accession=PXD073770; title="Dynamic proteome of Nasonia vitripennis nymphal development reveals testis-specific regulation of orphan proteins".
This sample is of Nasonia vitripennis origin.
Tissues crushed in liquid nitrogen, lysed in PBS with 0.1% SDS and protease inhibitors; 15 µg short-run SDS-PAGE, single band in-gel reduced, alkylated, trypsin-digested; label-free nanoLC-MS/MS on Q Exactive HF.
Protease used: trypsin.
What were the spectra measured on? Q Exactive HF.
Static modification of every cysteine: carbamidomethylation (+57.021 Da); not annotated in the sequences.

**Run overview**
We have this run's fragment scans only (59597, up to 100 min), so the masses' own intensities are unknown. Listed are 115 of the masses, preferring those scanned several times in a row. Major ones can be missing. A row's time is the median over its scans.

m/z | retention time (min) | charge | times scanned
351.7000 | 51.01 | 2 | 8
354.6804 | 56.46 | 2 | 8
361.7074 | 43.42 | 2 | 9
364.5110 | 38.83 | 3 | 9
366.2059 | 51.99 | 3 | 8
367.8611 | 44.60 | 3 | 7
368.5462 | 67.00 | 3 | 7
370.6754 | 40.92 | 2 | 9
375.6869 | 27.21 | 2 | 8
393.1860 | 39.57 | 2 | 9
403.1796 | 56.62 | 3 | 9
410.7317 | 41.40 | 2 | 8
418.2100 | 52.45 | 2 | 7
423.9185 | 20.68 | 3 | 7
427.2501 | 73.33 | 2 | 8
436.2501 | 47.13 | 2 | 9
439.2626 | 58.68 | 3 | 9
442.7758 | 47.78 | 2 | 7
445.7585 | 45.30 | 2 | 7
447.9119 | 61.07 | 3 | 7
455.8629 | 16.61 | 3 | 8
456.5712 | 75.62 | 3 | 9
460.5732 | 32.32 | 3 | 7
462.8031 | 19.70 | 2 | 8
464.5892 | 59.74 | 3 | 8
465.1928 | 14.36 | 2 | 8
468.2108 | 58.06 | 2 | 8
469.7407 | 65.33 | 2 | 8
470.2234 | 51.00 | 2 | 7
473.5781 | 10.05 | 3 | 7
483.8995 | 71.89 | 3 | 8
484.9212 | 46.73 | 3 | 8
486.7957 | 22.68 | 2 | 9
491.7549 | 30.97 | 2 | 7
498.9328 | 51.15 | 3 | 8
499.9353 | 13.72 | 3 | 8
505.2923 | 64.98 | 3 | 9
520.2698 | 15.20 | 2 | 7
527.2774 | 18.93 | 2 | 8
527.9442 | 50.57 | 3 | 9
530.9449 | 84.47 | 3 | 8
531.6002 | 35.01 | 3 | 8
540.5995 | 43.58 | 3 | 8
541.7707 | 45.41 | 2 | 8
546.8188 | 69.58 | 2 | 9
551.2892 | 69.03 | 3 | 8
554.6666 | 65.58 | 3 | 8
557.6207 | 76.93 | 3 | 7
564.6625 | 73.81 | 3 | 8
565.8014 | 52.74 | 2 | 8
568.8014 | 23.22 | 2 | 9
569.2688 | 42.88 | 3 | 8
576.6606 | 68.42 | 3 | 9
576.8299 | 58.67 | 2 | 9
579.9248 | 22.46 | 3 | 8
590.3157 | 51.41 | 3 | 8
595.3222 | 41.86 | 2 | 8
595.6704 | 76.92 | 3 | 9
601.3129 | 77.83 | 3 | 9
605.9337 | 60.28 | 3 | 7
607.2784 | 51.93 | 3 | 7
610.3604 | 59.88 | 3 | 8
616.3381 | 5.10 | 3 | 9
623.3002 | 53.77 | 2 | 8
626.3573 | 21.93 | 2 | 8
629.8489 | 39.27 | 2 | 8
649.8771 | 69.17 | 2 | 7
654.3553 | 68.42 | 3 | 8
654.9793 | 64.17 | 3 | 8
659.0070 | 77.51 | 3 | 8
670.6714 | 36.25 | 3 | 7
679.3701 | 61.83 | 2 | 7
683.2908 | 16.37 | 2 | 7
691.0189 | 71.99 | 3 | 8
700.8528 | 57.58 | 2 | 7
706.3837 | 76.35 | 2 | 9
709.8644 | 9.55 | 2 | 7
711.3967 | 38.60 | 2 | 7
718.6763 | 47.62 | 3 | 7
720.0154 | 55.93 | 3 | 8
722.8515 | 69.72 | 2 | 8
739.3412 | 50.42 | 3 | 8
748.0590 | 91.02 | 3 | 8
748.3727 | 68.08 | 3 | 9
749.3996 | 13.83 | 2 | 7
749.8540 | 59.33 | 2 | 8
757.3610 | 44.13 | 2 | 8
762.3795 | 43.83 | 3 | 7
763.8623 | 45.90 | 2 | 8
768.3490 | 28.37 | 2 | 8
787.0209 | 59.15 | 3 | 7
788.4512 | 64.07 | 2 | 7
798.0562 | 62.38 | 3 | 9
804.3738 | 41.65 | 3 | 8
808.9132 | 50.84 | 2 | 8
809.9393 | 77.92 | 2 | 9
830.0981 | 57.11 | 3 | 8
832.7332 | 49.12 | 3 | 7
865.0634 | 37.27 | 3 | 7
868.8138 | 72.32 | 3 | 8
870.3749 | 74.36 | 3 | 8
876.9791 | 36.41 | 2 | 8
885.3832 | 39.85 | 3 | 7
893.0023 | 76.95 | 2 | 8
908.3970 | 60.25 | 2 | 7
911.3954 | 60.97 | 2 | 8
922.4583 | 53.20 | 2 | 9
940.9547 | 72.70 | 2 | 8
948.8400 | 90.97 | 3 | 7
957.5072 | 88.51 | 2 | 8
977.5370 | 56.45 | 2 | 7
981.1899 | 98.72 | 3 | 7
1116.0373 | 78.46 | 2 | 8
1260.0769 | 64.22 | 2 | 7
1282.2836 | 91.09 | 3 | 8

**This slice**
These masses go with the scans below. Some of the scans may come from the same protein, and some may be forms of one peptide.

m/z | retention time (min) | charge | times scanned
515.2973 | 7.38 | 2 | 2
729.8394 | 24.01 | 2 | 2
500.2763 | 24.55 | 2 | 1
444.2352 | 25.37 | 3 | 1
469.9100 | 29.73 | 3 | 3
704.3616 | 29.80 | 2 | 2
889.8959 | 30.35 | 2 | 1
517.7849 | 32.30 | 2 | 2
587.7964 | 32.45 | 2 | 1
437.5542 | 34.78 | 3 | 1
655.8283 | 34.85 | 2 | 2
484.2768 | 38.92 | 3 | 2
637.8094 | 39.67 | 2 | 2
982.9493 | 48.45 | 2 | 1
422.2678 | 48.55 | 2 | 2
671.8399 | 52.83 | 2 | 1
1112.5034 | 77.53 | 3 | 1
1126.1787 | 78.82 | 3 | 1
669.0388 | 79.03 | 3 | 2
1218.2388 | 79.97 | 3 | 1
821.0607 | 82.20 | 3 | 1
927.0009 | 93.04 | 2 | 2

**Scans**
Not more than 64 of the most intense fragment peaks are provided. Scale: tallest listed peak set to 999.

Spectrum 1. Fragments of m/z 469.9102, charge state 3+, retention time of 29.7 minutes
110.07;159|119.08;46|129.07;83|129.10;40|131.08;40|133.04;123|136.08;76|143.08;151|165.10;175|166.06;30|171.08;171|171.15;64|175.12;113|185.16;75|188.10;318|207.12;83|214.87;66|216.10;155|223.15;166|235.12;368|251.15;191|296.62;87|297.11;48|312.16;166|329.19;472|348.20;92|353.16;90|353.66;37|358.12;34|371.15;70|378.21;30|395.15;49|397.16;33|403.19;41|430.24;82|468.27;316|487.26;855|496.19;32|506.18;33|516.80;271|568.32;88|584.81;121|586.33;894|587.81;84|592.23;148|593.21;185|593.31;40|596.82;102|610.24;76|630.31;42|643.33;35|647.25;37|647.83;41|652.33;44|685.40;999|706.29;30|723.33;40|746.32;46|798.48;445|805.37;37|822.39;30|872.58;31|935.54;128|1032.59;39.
Peptide matches:
1. NTCPHIVVGTPGR | 99%
Annotation: [(685.40, "y7"), (586.33, "y6"), (487.26, "y5"), (329.19, "y3"), (798.48, "y8"), (235.12, "internal PH"), (188.10, "a2"), (468.27, "y9²⁺"), (516.80, "y10²⁺"), (251.15, "internal HI"), (593.21, "b5-NH3"), (165.10, "y3²⁺"), (223.15, "internal HI-CO"), (312.16, "y3-NH3"), (110.07, "imm. H"), (216.10, "b2"), (592.23, "b5-H2O"), (935.54, "y9"), (133.04, "imm. C(cam)"), (175.12, "y1"), (596.82, "y11²⁺"), (348.20, "internal PHI"), (353.16, "b6-H2O²⁺"), (568.32, "y6-H2O"), (296.62, "b5-H2O²⁺"), (587.81, "y11-H2O²⁺"), (207.12, "internal PH-CO"), (430.24, "y4"), (610.24, "b5"), (395.15, "internal CPH"), (403.19, "b7-NH3²⁺"), (723.33, "b6"), (1032.59, "y10"), (353.66, "b6-NH3²⁺"), (805.37, "b7-NH3"), (358.12, "b3-H2O"), (496.19, "internal TCPH"), (822.39, "b7"), (706.29, "b6-NH3")]

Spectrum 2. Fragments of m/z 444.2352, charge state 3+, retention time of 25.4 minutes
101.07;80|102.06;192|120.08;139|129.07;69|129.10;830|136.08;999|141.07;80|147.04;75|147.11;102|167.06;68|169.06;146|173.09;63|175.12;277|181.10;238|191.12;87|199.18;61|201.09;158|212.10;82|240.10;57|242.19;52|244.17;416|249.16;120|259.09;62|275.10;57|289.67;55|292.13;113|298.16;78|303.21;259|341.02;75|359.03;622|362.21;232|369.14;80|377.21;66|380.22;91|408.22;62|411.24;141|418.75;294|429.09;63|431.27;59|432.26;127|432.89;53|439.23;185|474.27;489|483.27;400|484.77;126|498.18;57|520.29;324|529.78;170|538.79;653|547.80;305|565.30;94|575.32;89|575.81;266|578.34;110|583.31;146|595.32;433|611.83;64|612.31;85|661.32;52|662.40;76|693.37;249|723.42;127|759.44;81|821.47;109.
Peptide matches:
1. YQAFKDFQKR | 99%
Annotation: [(136.08, "imm. Y"), (520.29, "y8²⁺"), (175.12, "y1"), (575.81, "y9-NH3²⁺"), (303.21, "y2"), (693.37, "y5"), (411.24, "y6²⁺"), (120.08, "imm. F"), (484.77, "y7²⁺"), (292.13, "b2"), (578.34, "y4"), (821.47, "y6"), (575.32, "y9-H2O²⁺"), (101.07, "imm. Q"), (431.27, "y3"), (275.10, "b2-NH3"), (289.67, "y4²⁺")]

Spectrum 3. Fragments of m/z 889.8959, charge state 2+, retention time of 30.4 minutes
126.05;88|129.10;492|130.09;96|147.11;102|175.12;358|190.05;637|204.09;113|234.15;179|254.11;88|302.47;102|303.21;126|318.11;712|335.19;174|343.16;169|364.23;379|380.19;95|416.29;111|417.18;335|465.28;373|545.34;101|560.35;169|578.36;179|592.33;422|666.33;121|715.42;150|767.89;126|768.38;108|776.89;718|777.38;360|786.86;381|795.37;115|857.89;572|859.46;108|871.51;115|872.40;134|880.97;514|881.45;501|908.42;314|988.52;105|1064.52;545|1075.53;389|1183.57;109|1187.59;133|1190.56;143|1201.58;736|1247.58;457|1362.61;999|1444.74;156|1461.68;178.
Peptide matches:
1. [Acetyl]-M[Oxidation]QVDGDSENAEEIKR | 99%
Annotation: [(1362.61, "y12"), (318.11, "b2"), (190.05, "b1"), (857.89, "p-CH4SO²⁺"), (1247.58, "y11"), (1075.53, "y9"), (786.86, "y14-NH3²⁺"), (175.12, "y1"), (417.18, "b3"), (1461.68, "y13"), (343.16, "internal QVD"), (1190.56, "y10"), (303.21, "y2"), (795.37, "y14²⁺"), (416.29, "y3"), (859.46, "y7"), (988.52, "y8"), (545.34, "y4"), (254.11, "b2-CH4SO")]
Likely interfering peptide: LLHTLHGVNSDSGLTSK/2 at m/z 889.97, with y1 147.11, y2 234.15, y3 335.19, b3 364.23, b4 465.28, b5 578.36, y6 592.33, b6 715.42, b8 871.51, y11 1064.52, y12 1201.58, b14 1444.74

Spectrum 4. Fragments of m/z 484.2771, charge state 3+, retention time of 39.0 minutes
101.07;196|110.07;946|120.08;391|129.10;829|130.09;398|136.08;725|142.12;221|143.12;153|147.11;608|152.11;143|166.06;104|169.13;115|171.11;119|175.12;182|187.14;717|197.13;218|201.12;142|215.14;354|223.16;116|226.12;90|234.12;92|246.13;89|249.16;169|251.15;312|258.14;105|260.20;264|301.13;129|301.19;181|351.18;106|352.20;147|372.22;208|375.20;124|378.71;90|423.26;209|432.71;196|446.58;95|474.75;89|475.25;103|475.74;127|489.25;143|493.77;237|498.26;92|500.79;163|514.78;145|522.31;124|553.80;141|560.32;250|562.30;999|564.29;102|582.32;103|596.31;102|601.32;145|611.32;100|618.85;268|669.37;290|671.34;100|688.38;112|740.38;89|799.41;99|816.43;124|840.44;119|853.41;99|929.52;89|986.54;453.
Peptide matches:
1. LTLHGLQQHYLK | 50%
2. LTLHGLQQHYIK | 50%
I/L variants: identical fragment masses.
Annotation, assuming the first: [(562.30, "y9²⁺"), (110.07, "imm. H"), (129.10, "y1-H2O"), (136.08, "imm. Y"), (187.14, "a2"), (147.11, "y1"), (986.54, "y8"), (130.09, "y1-NH3"), (215.14, "b2"), (251.15, "internal LH"), (669.37, "y11²⁺"), (618.85, "y10²⁺"), (260.20, "y2"), (560.32, "y4"), (493.77, "y8²⁺"), (197.13, "b2-H2O"), (423.26, "y3"), (101.07, "imm. Q"), (143.12, "internal GL-CO"), (352.20, "internal TLH"), (514.78, "b9²⁺"), (553.80, "y9-NH3²⁺"), (301.13, "internal HY"), (522.31, "b5"), (816.43, "y6"), (375.20, "y9³⁺"), (171.11, "internal GL"), (223.16, "internal LH-CO"), (688.38, "y5"), (596.31, "b10²⁺"), (671.34, "y5-NH3"), (799.41, "y6-NH3"), (446.58, "y11³⁺"), (929.52, "y7")]

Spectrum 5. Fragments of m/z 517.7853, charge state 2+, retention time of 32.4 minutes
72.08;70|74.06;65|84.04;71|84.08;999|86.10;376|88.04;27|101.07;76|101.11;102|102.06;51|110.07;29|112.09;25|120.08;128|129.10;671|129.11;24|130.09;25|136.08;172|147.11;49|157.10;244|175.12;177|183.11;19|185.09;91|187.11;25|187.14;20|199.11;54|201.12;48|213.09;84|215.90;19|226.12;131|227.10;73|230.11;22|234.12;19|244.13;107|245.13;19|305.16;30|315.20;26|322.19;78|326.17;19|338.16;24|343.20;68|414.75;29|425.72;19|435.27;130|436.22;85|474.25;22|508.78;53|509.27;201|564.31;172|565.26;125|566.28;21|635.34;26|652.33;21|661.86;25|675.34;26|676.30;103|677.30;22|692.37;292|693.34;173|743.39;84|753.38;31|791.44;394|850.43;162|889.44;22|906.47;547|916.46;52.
Peptide matches:
1. KDVQEIFR | 99%
Annotation: [(84.08, "imm. K-NH3"), (906.47, "y7"), (791.44, "y6"), (86.10, "imm. L/I"), (692.37, "y5"), (509.27, "p-NH3²⁺"), (175.12, "y1"), (564.31, "y4"), (226.12, "b2-H2O"), (435.27, "y3"), (120.08, "imm. F"), (244.13, "b2"), (101.11, "a1"), (322.19, "y2"), (101.07, "imm. Q"), (227.10, "b2-NH3"), (84.04, "imm. E-H2O"), (72.08, "imm. V"), (343.20, "b3"), (508.78, "p-H2O²⁺"), (102.06, "imm. E"), (305.16, "y2-NH3"), (88.04, "imm. D"), (315.20, "a3"), (675.34, "y5-NH3"), (112.09, "imm. R-NH3"), (129.11, "imm. R"), (889.44, "y7-NH3"), (245.13, "b2+i"), (326.17, "b3-NH3")]

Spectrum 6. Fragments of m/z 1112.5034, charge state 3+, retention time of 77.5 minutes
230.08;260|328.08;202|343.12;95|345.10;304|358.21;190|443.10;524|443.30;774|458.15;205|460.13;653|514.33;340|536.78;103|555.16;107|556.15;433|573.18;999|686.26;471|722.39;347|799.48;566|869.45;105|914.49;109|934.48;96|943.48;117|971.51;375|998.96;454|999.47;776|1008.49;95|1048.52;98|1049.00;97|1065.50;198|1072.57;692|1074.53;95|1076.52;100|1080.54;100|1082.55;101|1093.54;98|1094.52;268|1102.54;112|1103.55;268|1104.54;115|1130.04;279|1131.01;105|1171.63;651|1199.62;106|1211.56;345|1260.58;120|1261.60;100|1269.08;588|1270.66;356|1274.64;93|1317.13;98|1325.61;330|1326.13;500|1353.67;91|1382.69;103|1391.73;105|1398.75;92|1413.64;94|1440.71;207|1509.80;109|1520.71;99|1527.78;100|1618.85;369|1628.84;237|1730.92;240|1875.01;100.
Peptide matches:
1. ADNDDLLDYEDEEQTEQIVEGN[Deamidated]GEVAPAKK | 60%
Annotation: [(443.30, "y4"), (971.51, "y10"), (514.33, "y5"), (914.49, "y9"), (1199.62, "y12"), (1082.55, "y11-H2O")]

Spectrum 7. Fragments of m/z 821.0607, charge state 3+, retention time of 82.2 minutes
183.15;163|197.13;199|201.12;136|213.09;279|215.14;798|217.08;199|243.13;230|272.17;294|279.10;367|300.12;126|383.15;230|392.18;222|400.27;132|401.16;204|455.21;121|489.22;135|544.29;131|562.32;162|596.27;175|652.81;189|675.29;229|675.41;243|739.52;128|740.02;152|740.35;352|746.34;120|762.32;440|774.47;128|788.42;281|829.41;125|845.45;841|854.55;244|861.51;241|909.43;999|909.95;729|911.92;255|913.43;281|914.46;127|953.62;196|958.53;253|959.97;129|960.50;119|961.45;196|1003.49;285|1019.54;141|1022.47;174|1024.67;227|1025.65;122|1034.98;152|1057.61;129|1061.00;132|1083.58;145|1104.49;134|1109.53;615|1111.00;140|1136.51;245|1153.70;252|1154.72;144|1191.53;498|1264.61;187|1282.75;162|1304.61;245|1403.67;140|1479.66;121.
Peptide matches:
1. EIPDSTPLEDVKNLFSGEGCPR picked at isotope +1 | 99%
Annotation: [(909.43, "y16²⁺"), (215.14, "a2"), (1109.53, "y20²⁺"), (762.32, "y7"), (740.35, "b7"), (272.17, "y2"), (1003.49, "y18²⁺"), (913.43, "b17-NH3²⁺"), (1136.51, "y10"), (243.13, "b2"), (675.29, "y6"), (401.16, "internal PDST"), (1264.61, "y11"), (1022.47, "y9"), (740.02, "y20³⁺"), (489.22, "y4"), (1061.00, "y19²⁺"), (959.97, "y17²⁺"), (300.12, "internal PDS"), (455.21, "b4")]

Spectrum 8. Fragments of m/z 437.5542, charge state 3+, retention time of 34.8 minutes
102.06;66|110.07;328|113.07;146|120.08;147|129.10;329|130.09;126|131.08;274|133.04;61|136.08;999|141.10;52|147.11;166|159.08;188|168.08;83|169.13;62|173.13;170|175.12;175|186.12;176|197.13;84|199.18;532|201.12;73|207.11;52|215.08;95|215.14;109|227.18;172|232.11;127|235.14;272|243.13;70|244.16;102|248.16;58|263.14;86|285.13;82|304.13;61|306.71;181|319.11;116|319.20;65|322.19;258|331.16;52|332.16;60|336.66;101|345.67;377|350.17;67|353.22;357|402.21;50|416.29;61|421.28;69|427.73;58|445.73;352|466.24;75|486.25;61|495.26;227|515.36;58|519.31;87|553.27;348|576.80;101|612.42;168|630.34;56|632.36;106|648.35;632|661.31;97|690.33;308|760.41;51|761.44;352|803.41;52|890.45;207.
Peptide matches:
1. GTYVSIHSSGFR | 99%
Annotation: [(136.08, "imm. Y"), (345.67, "y6²⁺"), (445.73, "y8²⁺"), (553.27, "y5"), (110.07, "imm. H"), (690.33, "y6"), (131.08, "a2"), (235.14, "internal YV-CO"), (322.19, "y2"), (495.26, "y9²⁺"), (890.45, "y8"), (159.08, "b2"), (175.12, "y1"), (173.13, "internal SI-CO"), (120.08, "imm. F"), (336.66, "y6-H2O²⁺"), (576.80, "y10²⁺"), (263.14, "internal YV"), (466.24, "y4"), (201.12, "internal SI"), (350.17, "internal YVS"), (486.25, "y9-H2O²⁺"), (304.13, "b3-H2O"), (332.16, "internal YVS-H2O"), (803.41, "y7"), (402.21, "y7²⁺")]

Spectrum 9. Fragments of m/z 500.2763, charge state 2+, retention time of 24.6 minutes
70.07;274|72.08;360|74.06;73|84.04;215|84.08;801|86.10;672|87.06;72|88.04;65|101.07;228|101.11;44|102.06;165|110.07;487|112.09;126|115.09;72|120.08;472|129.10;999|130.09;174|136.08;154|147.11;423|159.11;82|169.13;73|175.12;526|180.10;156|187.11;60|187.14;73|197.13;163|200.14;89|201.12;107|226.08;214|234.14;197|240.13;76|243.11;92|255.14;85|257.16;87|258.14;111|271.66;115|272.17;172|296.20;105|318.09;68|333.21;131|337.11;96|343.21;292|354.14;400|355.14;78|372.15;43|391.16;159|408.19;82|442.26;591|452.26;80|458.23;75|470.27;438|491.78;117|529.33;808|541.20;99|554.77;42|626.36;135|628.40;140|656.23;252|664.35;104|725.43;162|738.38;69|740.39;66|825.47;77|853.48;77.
Peptide matches:
1. ENQVPVVSK | 99%
Annotation: [(129.10, "y1-H2O"), (529.33, "y5"), (84.08, "imm. K-NH3"), (147.11, "y1"), (354.14, "b3-H2O"), (72.08, "imm. V"), (70.07, "imm. P"), (101.07, "imm. Q"), (84.04, "imm. E-H2O"), (226.08, "b2-H2O"), (234.14, "y2"), (130.09, "y1-NH3"), (102.06, "a1"), (628.40, "y6"), (333.21, "y3"), (296.20, "internal VPV"), (853.48, "y8-NH3"), (87.06, "imm. N"), (101.11, "imm. K"), (372.15, "b3")]

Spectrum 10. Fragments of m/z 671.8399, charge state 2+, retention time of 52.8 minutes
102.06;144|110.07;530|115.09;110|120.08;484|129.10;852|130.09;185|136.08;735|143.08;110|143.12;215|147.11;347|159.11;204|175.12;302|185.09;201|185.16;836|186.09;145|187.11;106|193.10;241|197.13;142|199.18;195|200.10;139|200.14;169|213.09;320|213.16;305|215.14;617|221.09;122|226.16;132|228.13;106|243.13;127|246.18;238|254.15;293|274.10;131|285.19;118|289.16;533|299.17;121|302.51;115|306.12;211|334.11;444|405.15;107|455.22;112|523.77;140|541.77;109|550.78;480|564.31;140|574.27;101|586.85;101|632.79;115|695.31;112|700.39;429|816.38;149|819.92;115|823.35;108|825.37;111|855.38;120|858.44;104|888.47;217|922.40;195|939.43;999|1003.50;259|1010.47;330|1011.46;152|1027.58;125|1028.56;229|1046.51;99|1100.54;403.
Peptide matches:
1. EIPDSTPLEDVK | 99%
Annotation: [(129.10, "y1-H2O"), (215.14, "a2"), (550.78, "y10²⁺"), (700.39, "y6"), (1100.54, "y10"), (147.11, "y1"), (1003.50, "y9"), (246.18, "y2"), (888.47, "y8"), (130.09, "y1-NH3"), (102.06, "a1"), (243.13, "b2"), (455.22, "b4"), (541.77, "y10-H2O²⁺")]

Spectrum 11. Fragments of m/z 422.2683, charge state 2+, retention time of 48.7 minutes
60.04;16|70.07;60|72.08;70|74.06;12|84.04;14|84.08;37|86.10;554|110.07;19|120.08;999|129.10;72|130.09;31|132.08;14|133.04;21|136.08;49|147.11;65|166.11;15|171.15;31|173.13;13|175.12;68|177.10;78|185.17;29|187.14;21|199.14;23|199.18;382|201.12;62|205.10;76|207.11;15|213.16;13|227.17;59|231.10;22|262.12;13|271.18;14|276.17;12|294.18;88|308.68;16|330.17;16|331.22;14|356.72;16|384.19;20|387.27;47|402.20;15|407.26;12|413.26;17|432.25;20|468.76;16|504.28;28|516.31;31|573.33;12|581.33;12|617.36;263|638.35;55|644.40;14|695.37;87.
Peptide matches:
1. LITEVLR | 90%
Annotation: [(86.10, "imm. L/I"), (199.18, "a2"), (617.36, "y5"), (72.08, "imm. V"), (175.12, "y1"), (227.17, "b2"), (387.27, "y3"), (516.31, "y4"), (185.17, "internal VL-CO"), (231.10, "internal TE"), (413.26, "p-H2O²⁺"), (356.72, "y6-H2O²⁺"), (330.17, "internal TEV"), (271.18, "y2-NH3"), (84.04, "imm. E-H2O"), (213.16, "internal VL"), (74.06, "imm. T")]

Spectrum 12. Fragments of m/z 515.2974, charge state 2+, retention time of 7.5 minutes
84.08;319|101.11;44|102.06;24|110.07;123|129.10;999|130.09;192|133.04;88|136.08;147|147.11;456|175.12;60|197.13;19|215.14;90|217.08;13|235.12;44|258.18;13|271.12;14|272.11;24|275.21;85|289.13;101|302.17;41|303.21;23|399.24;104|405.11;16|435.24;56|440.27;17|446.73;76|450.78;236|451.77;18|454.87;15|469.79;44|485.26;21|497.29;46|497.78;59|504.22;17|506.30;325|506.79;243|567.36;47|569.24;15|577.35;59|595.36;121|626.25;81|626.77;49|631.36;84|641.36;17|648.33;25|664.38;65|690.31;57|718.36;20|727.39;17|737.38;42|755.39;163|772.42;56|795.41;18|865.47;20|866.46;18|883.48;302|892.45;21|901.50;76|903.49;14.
Peptide matches:
1. EIRPVCKK | 70%
Annotation: [(129.10, "y1-H2O"), (147.11, "y1"), (506.30, "p-H2O²⁺"), (84.08, "imm. K-NH3"), (883.48, "b7"), (450.78, "y7²⁺"), (130.09, "y1-NH3"), (755.39, "b6"), (595.36, "b5"), (399.24, "b3"), (289.13, "internal CK"), (215.14, "a2"), (133.04, "imm. C(cam)"), (275.21, "y2"), (631.36, "y5"), (577.35, "b5-H2O"), (435.24, "y3"), (567.36, "a5"), (101.11, "imm. K"), (737.38, "b6-H2O"), (102.06, "a1"), (865.47, "b7-H2O"), (197.13, "internal PV"), (866.46, "b7-NH3"), (727.39, "a6"), (258.18, "y2-NH3")]

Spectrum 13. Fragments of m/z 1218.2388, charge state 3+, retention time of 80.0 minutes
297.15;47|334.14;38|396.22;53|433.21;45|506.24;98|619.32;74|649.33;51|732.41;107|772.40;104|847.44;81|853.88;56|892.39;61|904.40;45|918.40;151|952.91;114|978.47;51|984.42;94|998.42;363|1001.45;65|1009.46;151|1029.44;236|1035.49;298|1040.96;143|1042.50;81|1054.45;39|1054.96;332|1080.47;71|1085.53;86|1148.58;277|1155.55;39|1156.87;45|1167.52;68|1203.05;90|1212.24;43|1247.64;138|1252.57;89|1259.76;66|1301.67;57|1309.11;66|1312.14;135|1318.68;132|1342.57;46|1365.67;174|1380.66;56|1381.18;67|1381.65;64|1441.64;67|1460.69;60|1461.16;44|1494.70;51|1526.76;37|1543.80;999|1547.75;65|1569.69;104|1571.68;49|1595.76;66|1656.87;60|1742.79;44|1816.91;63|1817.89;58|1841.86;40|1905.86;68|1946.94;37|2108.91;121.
Peptide matches:
1. AIVDCGFEHPSEVQHECIPQAVLGMDILCQAK picked at isotope +1 | 99%
Annotation: [(1543.80, "y14"), (998.42, "b17²⁺"), (1054.96, "b18²⁺"), (1035.49, "y9"), (1148.58, "y10"), (1029.44, "b9"), (918.40, "b16²⁺"), (1247.64, "y11"), (1312.14, "y23²⁺"), (1318.68, "y12"), (2108.91, "b18"), (732.41, "y6"), (1569.69, "b14"), (772.40, "y14²⁺"), (506.24, "y4"), (1203.05, "b21²⁺"), (1252.57, "b22²⁺"), (847.44, "y7"), (619.32, "y5"), (1167.52, "b20²⁺"), (1441.64, "b13"), (1309.11, "b23²⁺"), (1001.45, "a9"), (1816.91, "y16"), (892.39, "b8"), (1656.87, "y15"), (1301.67, "y12-NH3"), (853.88, "b15²⁺"), (1380.66, "y24²⁺"), (396.22, "internal PQAV"), (978.47, "y8"), (297.15, "internal PQA"), (1342.57, "b12"), (1212.24, "p-NH3³⁺"), (334.14, "internal GFE"), (1526.76, "y14-NH3")]

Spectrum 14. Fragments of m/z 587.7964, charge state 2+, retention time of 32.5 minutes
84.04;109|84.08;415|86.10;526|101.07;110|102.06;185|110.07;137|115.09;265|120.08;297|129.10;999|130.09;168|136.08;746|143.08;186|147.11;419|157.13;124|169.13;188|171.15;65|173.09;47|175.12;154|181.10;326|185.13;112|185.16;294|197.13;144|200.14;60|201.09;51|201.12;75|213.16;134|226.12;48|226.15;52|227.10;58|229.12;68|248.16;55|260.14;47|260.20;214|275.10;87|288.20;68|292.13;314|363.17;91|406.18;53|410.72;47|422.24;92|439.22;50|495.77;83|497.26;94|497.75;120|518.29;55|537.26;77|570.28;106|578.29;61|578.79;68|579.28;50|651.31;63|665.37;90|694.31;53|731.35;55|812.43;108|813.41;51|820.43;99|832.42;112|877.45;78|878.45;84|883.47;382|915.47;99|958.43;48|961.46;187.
Compared with scan 2, the neutral mass is about 156.11 Da lighter. The peaks in common include scan 2's b2. Moved by the same mass: that scan's y2 to 147.11 (y1 here), y4 to 422.24 (y3 here), y5 to 537.26 (y4 here), y6 to 665.37 (y5 here).
Peptide matches:
1. YQAFKDFQK | 99%
Annotation: [(129.10, "y1-H2O"), (136.08, "imm. Y"), (147.11, "y1"), (84.08, "imm. K-NH3"), (883.47, "y7"), (292.13, "b2"), (120.08, "imm. F"), (130.09, "y1-NH3"), (497.75, "y8-NH3²⁺"), (101.07, "imm. Q"), (84.04, "imm. Q-NH3"), (812.43, "y6"), (497.26, "y8-H2O²⁺"), (422.24, "y3"), (363.17, "b3"), (665.37, "y5"), (275.10, "b2-NH3"), (537.26, "y4"), (578.79, "p-H2O²⁺"), (579.28, "p-NH3²⁺")]

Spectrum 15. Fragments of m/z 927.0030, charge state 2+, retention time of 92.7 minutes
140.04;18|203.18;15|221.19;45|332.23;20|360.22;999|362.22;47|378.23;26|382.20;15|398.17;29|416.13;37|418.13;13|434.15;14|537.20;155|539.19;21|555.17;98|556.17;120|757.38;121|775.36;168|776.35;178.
Peptide matches: none found

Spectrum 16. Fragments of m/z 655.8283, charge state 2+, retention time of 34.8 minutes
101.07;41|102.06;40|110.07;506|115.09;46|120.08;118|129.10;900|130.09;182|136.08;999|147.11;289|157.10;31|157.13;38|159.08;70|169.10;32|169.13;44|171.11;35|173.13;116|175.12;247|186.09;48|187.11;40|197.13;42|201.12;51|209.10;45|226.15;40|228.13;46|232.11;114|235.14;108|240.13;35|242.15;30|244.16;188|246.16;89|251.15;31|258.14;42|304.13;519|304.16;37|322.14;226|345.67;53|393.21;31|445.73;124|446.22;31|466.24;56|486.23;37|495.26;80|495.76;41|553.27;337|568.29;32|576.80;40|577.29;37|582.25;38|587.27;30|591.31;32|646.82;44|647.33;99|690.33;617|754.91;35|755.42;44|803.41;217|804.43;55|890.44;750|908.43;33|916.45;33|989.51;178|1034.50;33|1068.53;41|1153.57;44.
Same neutral mass as scan 8, at another charge and at about the same time. Shared peaks include that scan's y5, y6, y6²⁺, y7, y8, y8²⁺, y9²⁺ and y10²⁺.
Peptide matches:
1. GTYVSIHSSGFR | 99%
Annotation: [(136.08, "imm. Y"), (890.44, "y8"), (690.33, "y6"), (304.13, "b3-H2O"), (110.07, "imm. H"), (553.27, "y5"), (175.12, "y1"), (322.14, "b3"), (803.41, "y7"), (989.51, "y9"), (445.73, "y8²⁺"), (120.08, "imm. F"), (173.13, "internal SI-CO"), (495.26, "y9²⁺"), (159.08, "b2"), (466.24, "y4"), (345.67, "y6²⁺"), (201.12, "internal SI"), (646.82, "p-H2O²⁺"), (576.80, "y10²⁺"), (187.11, "internal VS"), (486.23, "b10-H2O²⁺"), (169.10, "internal VS-H2O"), (251.15, "internal IH")]

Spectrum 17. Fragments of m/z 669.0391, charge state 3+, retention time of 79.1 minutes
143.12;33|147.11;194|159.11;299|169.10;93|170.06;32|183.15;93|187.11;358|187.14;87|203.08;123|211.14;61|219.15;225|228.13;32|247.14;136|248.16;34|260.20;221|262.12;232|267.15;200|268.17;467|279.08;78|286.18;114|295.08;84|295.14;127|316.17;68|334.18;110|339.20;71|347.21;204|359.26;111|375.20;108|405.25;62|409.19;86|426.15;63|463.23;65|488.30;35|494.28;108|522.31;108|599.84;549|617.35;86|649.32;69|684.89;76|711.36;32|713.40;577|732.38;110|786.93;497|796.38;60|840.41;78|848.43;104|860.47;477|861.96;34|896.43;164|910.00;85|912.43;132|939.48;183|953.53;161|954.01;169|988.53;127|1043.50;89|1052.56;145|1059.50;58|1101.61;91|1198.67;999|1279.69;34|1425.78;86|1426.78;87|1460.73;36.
Peptide matches:
1. VSVFFGGLPIQKDEEVLK | 99%
Annotation: [(1198.67, "y10"), (713.40, "y13²⁺"), (599.84, "y10²⁺"), (786.93, "y14²⁺"), (860.47, "y7"), (268.17, "b3-H2O"), (187.11, "b2"), (159.11, "a2"), (262.12, "internal FGG"), (219.15, "internal VF-CO"), (260.20, "y2"), (267.15, "internal FF-CO"), (147.11, "y1"), (953.53, "y17²⁺"), (247.14, "internal VF"), (988.53, "y8"), (295.14, "internal FF"), (286.18, "b3"), (359.26, "y3"), (732.38, "y6"), (334.18, "internal SVF"), (375.20, "internal FGGL"), (169.10, "b2-H2O"), (183.15, "internal LP-CO"), (1101.61, "y9"), (1426.78, "y13+i"), (1425.78, "y13"), (409.19, "internal FFGG"), (617.35, "y5"), (910.00, "y16²⁺"), (684.89, "y12²⁺"), (339.20, "internal PIQ"), (316.17, "internal SVF-H2O"), (211.14, "internal LP"), (488.30, "y4"), (228.13, "internal GGL")]

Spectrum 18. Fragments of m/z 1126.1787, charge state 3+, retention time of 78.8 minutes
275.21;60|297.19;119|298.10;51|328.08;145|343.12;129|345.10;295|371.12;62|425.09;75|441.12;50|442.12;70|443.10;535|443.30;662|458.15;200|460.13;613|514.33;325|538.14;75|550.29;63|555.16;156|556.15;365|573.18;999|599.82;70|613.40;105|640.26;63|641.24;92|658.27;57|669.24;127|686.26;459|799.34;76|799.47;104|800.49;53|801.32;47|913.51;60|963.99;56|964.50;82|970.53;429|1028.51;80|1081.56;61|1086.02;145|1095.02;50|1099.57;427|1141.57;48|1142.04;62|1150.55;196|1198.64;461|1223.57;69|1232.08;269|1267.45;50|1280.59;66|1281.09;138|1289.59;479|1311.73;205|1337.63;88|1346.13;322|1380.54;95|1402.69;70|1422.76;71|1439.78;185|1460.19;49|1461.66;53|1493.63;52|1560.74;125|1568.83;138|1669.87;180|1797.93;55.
Peptide matches:
1. [Acetyl]-ADNDDLLDYEDEEQTEQIVEGNGEVAPAKK | 99%
Annotation: [(573.18, "b5"), (443.30, "y4"), (460.13, "internal DNDD"), (1289.59, "y23²⁺"), (1198.64, "y12"), (686.26, "b6"), (970.53, "y10"), (1099.57, "y11"), (556.15, "b5-NH3"), (514.33, "y5"), (1346.13, "y24²⁺"), (345.10, "internal DND"), (1232.08, "y22²⁺"), (1311.73, "y13"), (458.15, "b4"), (1150.55, "y21²⁺"), (1439.78, "y14"), (1669.87, "y16"), (555.16, "b5-H2O"), (1086.02, "y20²⁺"), (1281.09, "y23-NH3²⁺"), (1568.83, "y15"), (343.12, "b3"), (669.24, "b6-NH3"), (297.19, "internal PAK"), (613.40, "y6"), (799.47, "y8"), (1337.63, "y24-NH3²⁺"), (964.50, "y18²⁺+i"), (1028.51, "y19²⁺"), (799.34, "b7"), (1422.76, "y14-NH3"), (1402.69, "y25²⁺"), (599.82, "y12²⁺"), (1223.57, "y22-NH3²⁺"), (1280.59, "y23-H2O²⁺"), (550.29, "y11²⁺"), (1142.04, "y21-NH3²⁺"), (1081.56, "y11-H2O"), (913.51, "y9"), (275.21, "y2"), (658.27, "a6"), (963.99, "y18²⁺"), (1797.93, "y17"), (441.12, "b4-NH3"), (1460.19, "y26²⁺")]

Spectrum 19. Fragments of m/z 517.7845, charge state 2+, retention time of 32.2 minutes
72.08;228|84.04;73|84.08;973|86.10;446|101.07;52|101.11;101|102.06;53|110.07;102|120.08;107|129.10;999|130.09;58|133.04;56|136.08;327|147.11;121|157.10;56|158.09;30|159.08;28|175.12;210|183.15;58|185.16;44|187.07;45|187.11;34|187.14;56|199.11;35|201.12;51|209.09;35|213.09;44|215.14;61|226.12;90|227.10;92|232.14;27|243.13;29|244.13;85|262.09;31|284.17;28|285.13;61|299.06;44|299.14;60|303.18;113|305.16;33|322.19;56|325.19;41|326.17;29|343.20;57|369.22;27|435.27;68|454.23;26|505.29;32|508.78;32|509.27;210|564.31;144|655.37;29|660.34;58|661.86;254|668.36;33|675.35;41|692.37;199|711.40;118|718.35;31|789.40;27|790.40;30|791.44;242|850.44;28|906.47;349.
Same precursor as scan 5 and at about the same time. Recurring here: scan 5's b3, y1, y2, y3, y4, y5, y6 and y7.
Peptide matches:
1. KDVQEIFR | 99%
Annotation: [(84.08, "imm. K-NH3"), (86.10, "imm. L/I"), (906.47, "y7"), (791.44, "y6"), (72.08, "imm. V"), (175.12, "y1"), (509.27, "p-NH3²⁺"), (692.37, "y5"), (564.31, "y4"), (120.08, "imm. F"), (101.11, "a1"), (227.10, "b2-NH3"), (226.12, "b2-H2O"), (244.13, "b2"), (84.04, "imm. E-H2O"), (435.27, "y3"), (343.20, "b3"), (322.19, "y2"), (102.06, "imm. E"), (101.07, "imm. Q"), (675.35, "y5-NH3"), (325.19, "b3-H2O"), (305.16, "y2-NH3"), (508.78, "p-H2O²⁺"), (158.09, "y1-NH3"), (326.17, "b3-NH3"), (454.23, "b4-NH3")]

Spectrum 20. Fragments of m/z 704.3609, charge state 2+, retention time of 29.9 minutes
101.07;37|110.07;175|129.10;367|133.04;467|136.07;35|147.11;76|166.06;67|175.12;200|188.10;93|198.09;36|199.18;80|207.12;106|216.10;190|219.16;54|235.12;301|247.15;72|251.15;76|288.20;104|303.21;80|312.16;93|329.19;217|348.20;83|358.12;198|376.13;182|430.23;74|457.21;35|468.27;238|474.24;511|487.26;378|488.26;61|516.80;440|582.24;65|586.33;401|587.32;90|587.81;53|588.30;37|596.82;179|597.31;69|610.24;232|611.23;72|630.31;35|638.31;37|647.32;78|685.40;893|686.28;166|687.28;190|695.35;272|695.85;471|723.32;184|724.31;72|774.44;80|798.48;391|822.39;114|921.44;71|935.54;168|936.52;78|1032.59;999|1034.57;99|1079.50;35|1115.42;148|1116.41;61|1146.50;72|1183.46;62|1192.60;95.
Same neutral mass as scan 1, at another charge and at about the same time. Recurring here: that scan's y6, y7, y8, y9, y9²⁺, y10, y10²⁺ and y11²⁺.
Peptide matches:
1. NTCPHIVVGTPGR | 99%
Annotation: [(1032.59, "y10"), (685.40, "y7"), (695.85, "p-NH3²⁺"), (133.04, "imm. C(cam)"), (516.80, "y10²⁺"), (586.33, "y6"), (798.48, "y8"), (487.26, "y5"), (235.12, "internal PH"), (695.35, "p-H2O²⁺"), (468.27, "y9²⁺"), (610.24, "b5"), (329.19, "y3"), (175.12, "y1"), (358.12, "b3-H2O"), (216.10, "b2"), (723.32, "b6"), (376.13, "b3"), (596.82, "y11²⁺"), (110.07, "imm. H"), (935.54, "y9"), (822.39, "b7"), (207.12, "internal PH-CO"), (188.10, "a2"), (587.81, "y11-H2O²⁺"), (588.30, "y11-NH3²⁺"), (198.09, "b2-H2O")]

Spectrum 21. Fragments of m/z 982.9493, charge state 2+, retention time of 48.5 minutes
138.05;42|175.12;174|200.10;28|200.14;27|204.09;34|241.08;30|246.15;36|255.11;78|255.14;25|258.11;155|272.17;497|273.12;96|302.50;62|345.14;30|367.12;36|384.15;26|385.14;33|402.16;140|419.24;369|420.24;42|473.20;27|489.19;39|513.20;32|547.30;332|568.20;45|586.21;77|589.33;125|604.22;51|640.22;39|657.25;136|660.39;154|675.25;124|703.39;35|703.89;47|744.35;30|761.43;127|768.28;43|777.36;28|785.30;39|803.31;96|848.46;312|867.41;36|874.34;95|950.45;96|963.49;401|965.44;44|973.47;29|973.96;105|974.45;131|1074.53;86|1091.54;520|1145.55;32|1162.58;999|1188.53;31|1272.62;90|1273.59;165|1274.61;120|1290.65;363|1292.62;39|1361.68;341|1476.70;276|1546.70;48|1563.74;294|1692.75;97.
Peptide matches:
1. GSQESDAQAQDSTIQFPR | 99%
Annotation: [(1162.58, "y10"), (1091.54, "y9"), (272.17, "y2"), (963.49, "y8"), (419.24, "y3"), (1290.65, "y11"), (1361.68, "y12"), (547.30, "y4"), (848.46, "y7"), (1563.74, "y14"), (1476.70, "y13"), (175.12, "y1"), (258.11, "internal QE"), (660.39, "y5"), (402.16, "b4"), (657.25, "b7-H2O"), (974.45, "p-NH3²⁺"), (761.43, "y6"), (675.25, "b7"), (973.96, "p-H2O²⁺"), (1692.75, "y15"), (273.12, "b3"), (803.31, "b8"), (874.34, "b9"), (1272.62, "y11-H2O"), (1074.53, "y9-NH3"), (255.11, "b3-H2O"), (586.21, "b6-H2O"), (604.22, "b6"), (1546.70, "y14-NH3"), (489.19, "b5"), (785.30, "b8-H2O"), (385.14, "b4-NH3"), (1145.55, "y10-NH3"), (200.10, "internal AQ"), (384.15, "b4-H2O"), (255.14, "y2-NH3")]

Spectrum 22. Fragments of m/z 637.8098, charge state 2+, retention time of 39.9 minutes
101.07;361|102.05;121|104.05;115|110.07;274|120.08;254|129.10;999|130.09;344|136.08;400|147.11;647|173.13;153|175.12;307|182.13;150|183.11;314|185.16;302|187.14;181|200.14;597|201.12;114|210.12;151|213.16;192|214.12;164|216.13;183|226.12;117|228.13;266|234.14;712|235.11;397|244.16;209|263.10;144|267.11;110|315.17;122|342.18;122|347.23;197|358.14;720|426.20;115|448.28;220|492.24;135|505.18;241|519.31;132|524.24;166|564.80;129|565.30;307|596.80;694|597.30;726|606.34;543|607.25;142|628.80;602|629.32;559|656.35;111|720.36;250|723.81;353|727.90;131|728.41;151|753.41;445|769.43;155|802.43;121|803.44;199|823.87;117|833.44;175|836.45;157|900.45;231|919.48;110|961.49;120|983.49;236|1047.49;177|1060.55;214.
Peptide matches:
1. QVM[Oxidation]M[Oxidation]FSATLSK | 99%
Annotation: [(129.10, "y1-H2O"), (358.14, "b3-NH3"), (234.14, "y2"), (147.11, "y1"), (628.80, "p-H2O²⁺"), (200.14, "a2"), (606.34, "y6"), (753.41, "y7"), (235.11, "internal FS"), (101.07, "a1"), (130.09, "y1-NH3"), (183.11, "internal LS-H2O"), (228.13, "b2"), (120.08, "imm. F"), (505.18, "b4-NH3"), (983.49, "y9-CH4SO"), (900.45, "y8"), (448.28, "y4"), (347.23, "y3"), (216.13, "y2-H2O"), (1047.49, "y9"), (524.24, "y9²⁺"), (836.45, "y8-CH4SO"), (173.13, "internal LS-CO"), (210.12, "b2-H2O"), (492.24, "y9-CH4SO²⁺"), (519.31, "y5"), (104.05, "imm. M"), (201.12, "internal LS")]

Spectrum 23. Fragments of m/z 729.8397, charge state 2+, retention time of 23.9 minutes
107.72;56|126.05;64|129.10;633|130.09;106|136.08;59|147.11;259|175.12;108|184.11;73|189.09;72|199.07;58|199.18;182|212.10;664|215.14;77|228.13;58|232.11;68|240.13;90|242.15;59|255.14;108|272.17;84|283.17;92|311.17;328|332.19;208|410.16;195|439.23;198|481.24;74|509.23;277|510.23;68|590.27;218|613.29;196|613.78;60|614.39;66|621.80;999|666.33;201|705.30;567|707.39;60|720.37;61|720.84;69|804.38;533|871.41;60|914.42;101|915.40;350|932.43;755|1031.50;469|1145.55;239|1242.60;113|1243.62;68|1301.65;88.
Peptide matches:
1. ESPNVQVDEEGQK | 99%
Annotation: [(621.80, "y11²⁺"), (932.43, "y8"), (212.10, "internal PN"), (129.10, "y1-H2O"), (705.30, "y6"), (804.38, "y7"), (1031.50, "y9"), (915.40, "y8-NH3"), (311.17, "internal PNV"), (509.23, "b5-H2O"), (147.11, "y1"), (1145.55, "y10"), (590.27, "y5"), (332.19, "y3"), (439.23, "internal PNVQ"), (613.29, "y11-NH3²⁺"), (410.16, "b4-H2O"), (1242.60, "y11"), (130.09, "y1-NH3"), (914.42, "y8-H2O"), (184.11, "internal PN-CO"), (189.09, "a2"), (720.84, "p-H2O²⁺"), (510.23, "b5-NH3"), (228.13, "internal VQ"), (199.07, "b2-H2O")]

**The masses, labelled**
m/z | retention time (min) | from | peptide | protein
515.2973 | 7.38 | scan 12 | EIRPVCKK (uncertain) | RNA helicase (A0A7M7QR09), if the peptide is right
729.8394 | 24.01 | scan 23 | ESPNVQVDEEGQK | HTH La-type RNA-binding domain-containing protein (A0A7M7R1T2)
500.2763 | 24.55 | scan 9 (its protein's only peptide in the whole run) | ENQVPVVSK | Translocating chain-associated membrane protein (A0A7M7GBN3) (rests on one peptide)
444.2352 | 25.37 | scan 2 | YQAFKDFQKR | a variant or close relative of RNA helicase (A0A7M7QR09)
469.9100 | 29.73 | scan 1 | NTCPHIVVGTPGR | RNA helicase (A0A7M7QR09)
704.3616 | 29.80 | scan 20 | NTCPHIVVGTPGR | RNA helicase (A0A7M7QR09)
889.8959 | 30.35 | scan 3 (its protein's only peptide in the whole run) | [Acetyl]-M[Oxidation]QVDGDSENAEEIKR | NLE domain-containing protein (A0A7M7GAP1) (rests on one peptide)
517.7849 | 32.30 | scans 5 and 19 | KDVQEIFR | RNA helicase (A0A7M7QR09)
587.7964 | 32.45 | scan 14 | YQAFKDFQK | a variant or close relative of RNA helicase (A0A7M7QR09)
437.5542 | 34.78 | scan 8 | GTYVSIHSSGFR | RNA helicase (A0A7M7QR09)
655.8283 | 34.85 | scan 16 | GTYVSIHSSGFR | RNA helicase (A0A7M7QR09)
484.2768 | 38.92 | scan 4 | LTLHGLQQHYLK (I or L uncertain) | RNA helicase (A0A7M7QR09)
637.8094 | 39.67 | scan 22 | QVM[Oxidation]M[Oxidation]FSATLSK | RNA helicase (A0A7M7QR09)
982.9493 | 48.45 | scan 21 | GSQESDAQAQDSTIQFPR | HTH La-type RNA-binding domain-containing protein (A0A7M7R1T2)
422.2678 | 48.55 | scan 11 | LITEVLR | HTH La-type RNA-binding domain-containing protein (A0A7M7R1T2)
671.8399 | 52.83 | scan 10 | EIPDSTPLEDVK | HTH La-type RNA-binding domain-containing protein (A0A7M7R1T2)
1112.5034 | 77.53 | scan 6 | ADNDDLLDYEDEEQTEQIVEGN[Deamidated]GEVAPAKK (uncertain) | RNA helicase (A0A7M7QR09), if the peptide is right
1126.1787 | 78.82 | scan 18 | [Acetyl]-ADNDDLLDYEDEEQTEQIVEGNGEVAPAKK | RNA helicase (A0A7M7QR09)
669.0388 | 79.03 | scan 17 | VSVFFGGLPIQKDEEVLK | RNA helicase (A0A7M7QR09)
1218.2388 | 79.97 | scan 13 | AIVDCGFEHPSEVQHECIPQAVLGMDILCQAK picked at isotope +1 | RNA helicase (A0A7M7QR09)
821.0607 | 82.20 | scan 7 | EIPDSTPLEDVKNLFSGEGCPR picked at isotope +1 | HTH La-type RNA-binding domain-containing protein (A0A7M7R1T2)
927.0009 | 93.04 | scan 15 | unlabelled | -

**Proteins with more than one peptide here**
- Scans 1, 2, 4, 5, 8, 13, 14, 16, 17, 18, 19, 20 and 22: 10 peptides of RNA helicase (100113749, A0A7M7QR09) or of its close relatives. Scans 6 and 12 may belong here too.
- Scans 7, 10, 11, 21 and 23: 5 peptides of HTH La-type RNA-binding domain-containing protein (A0A7M7R1T2). These scans cover residues 154-173, 187-208 and 473-490 of its 832 residues.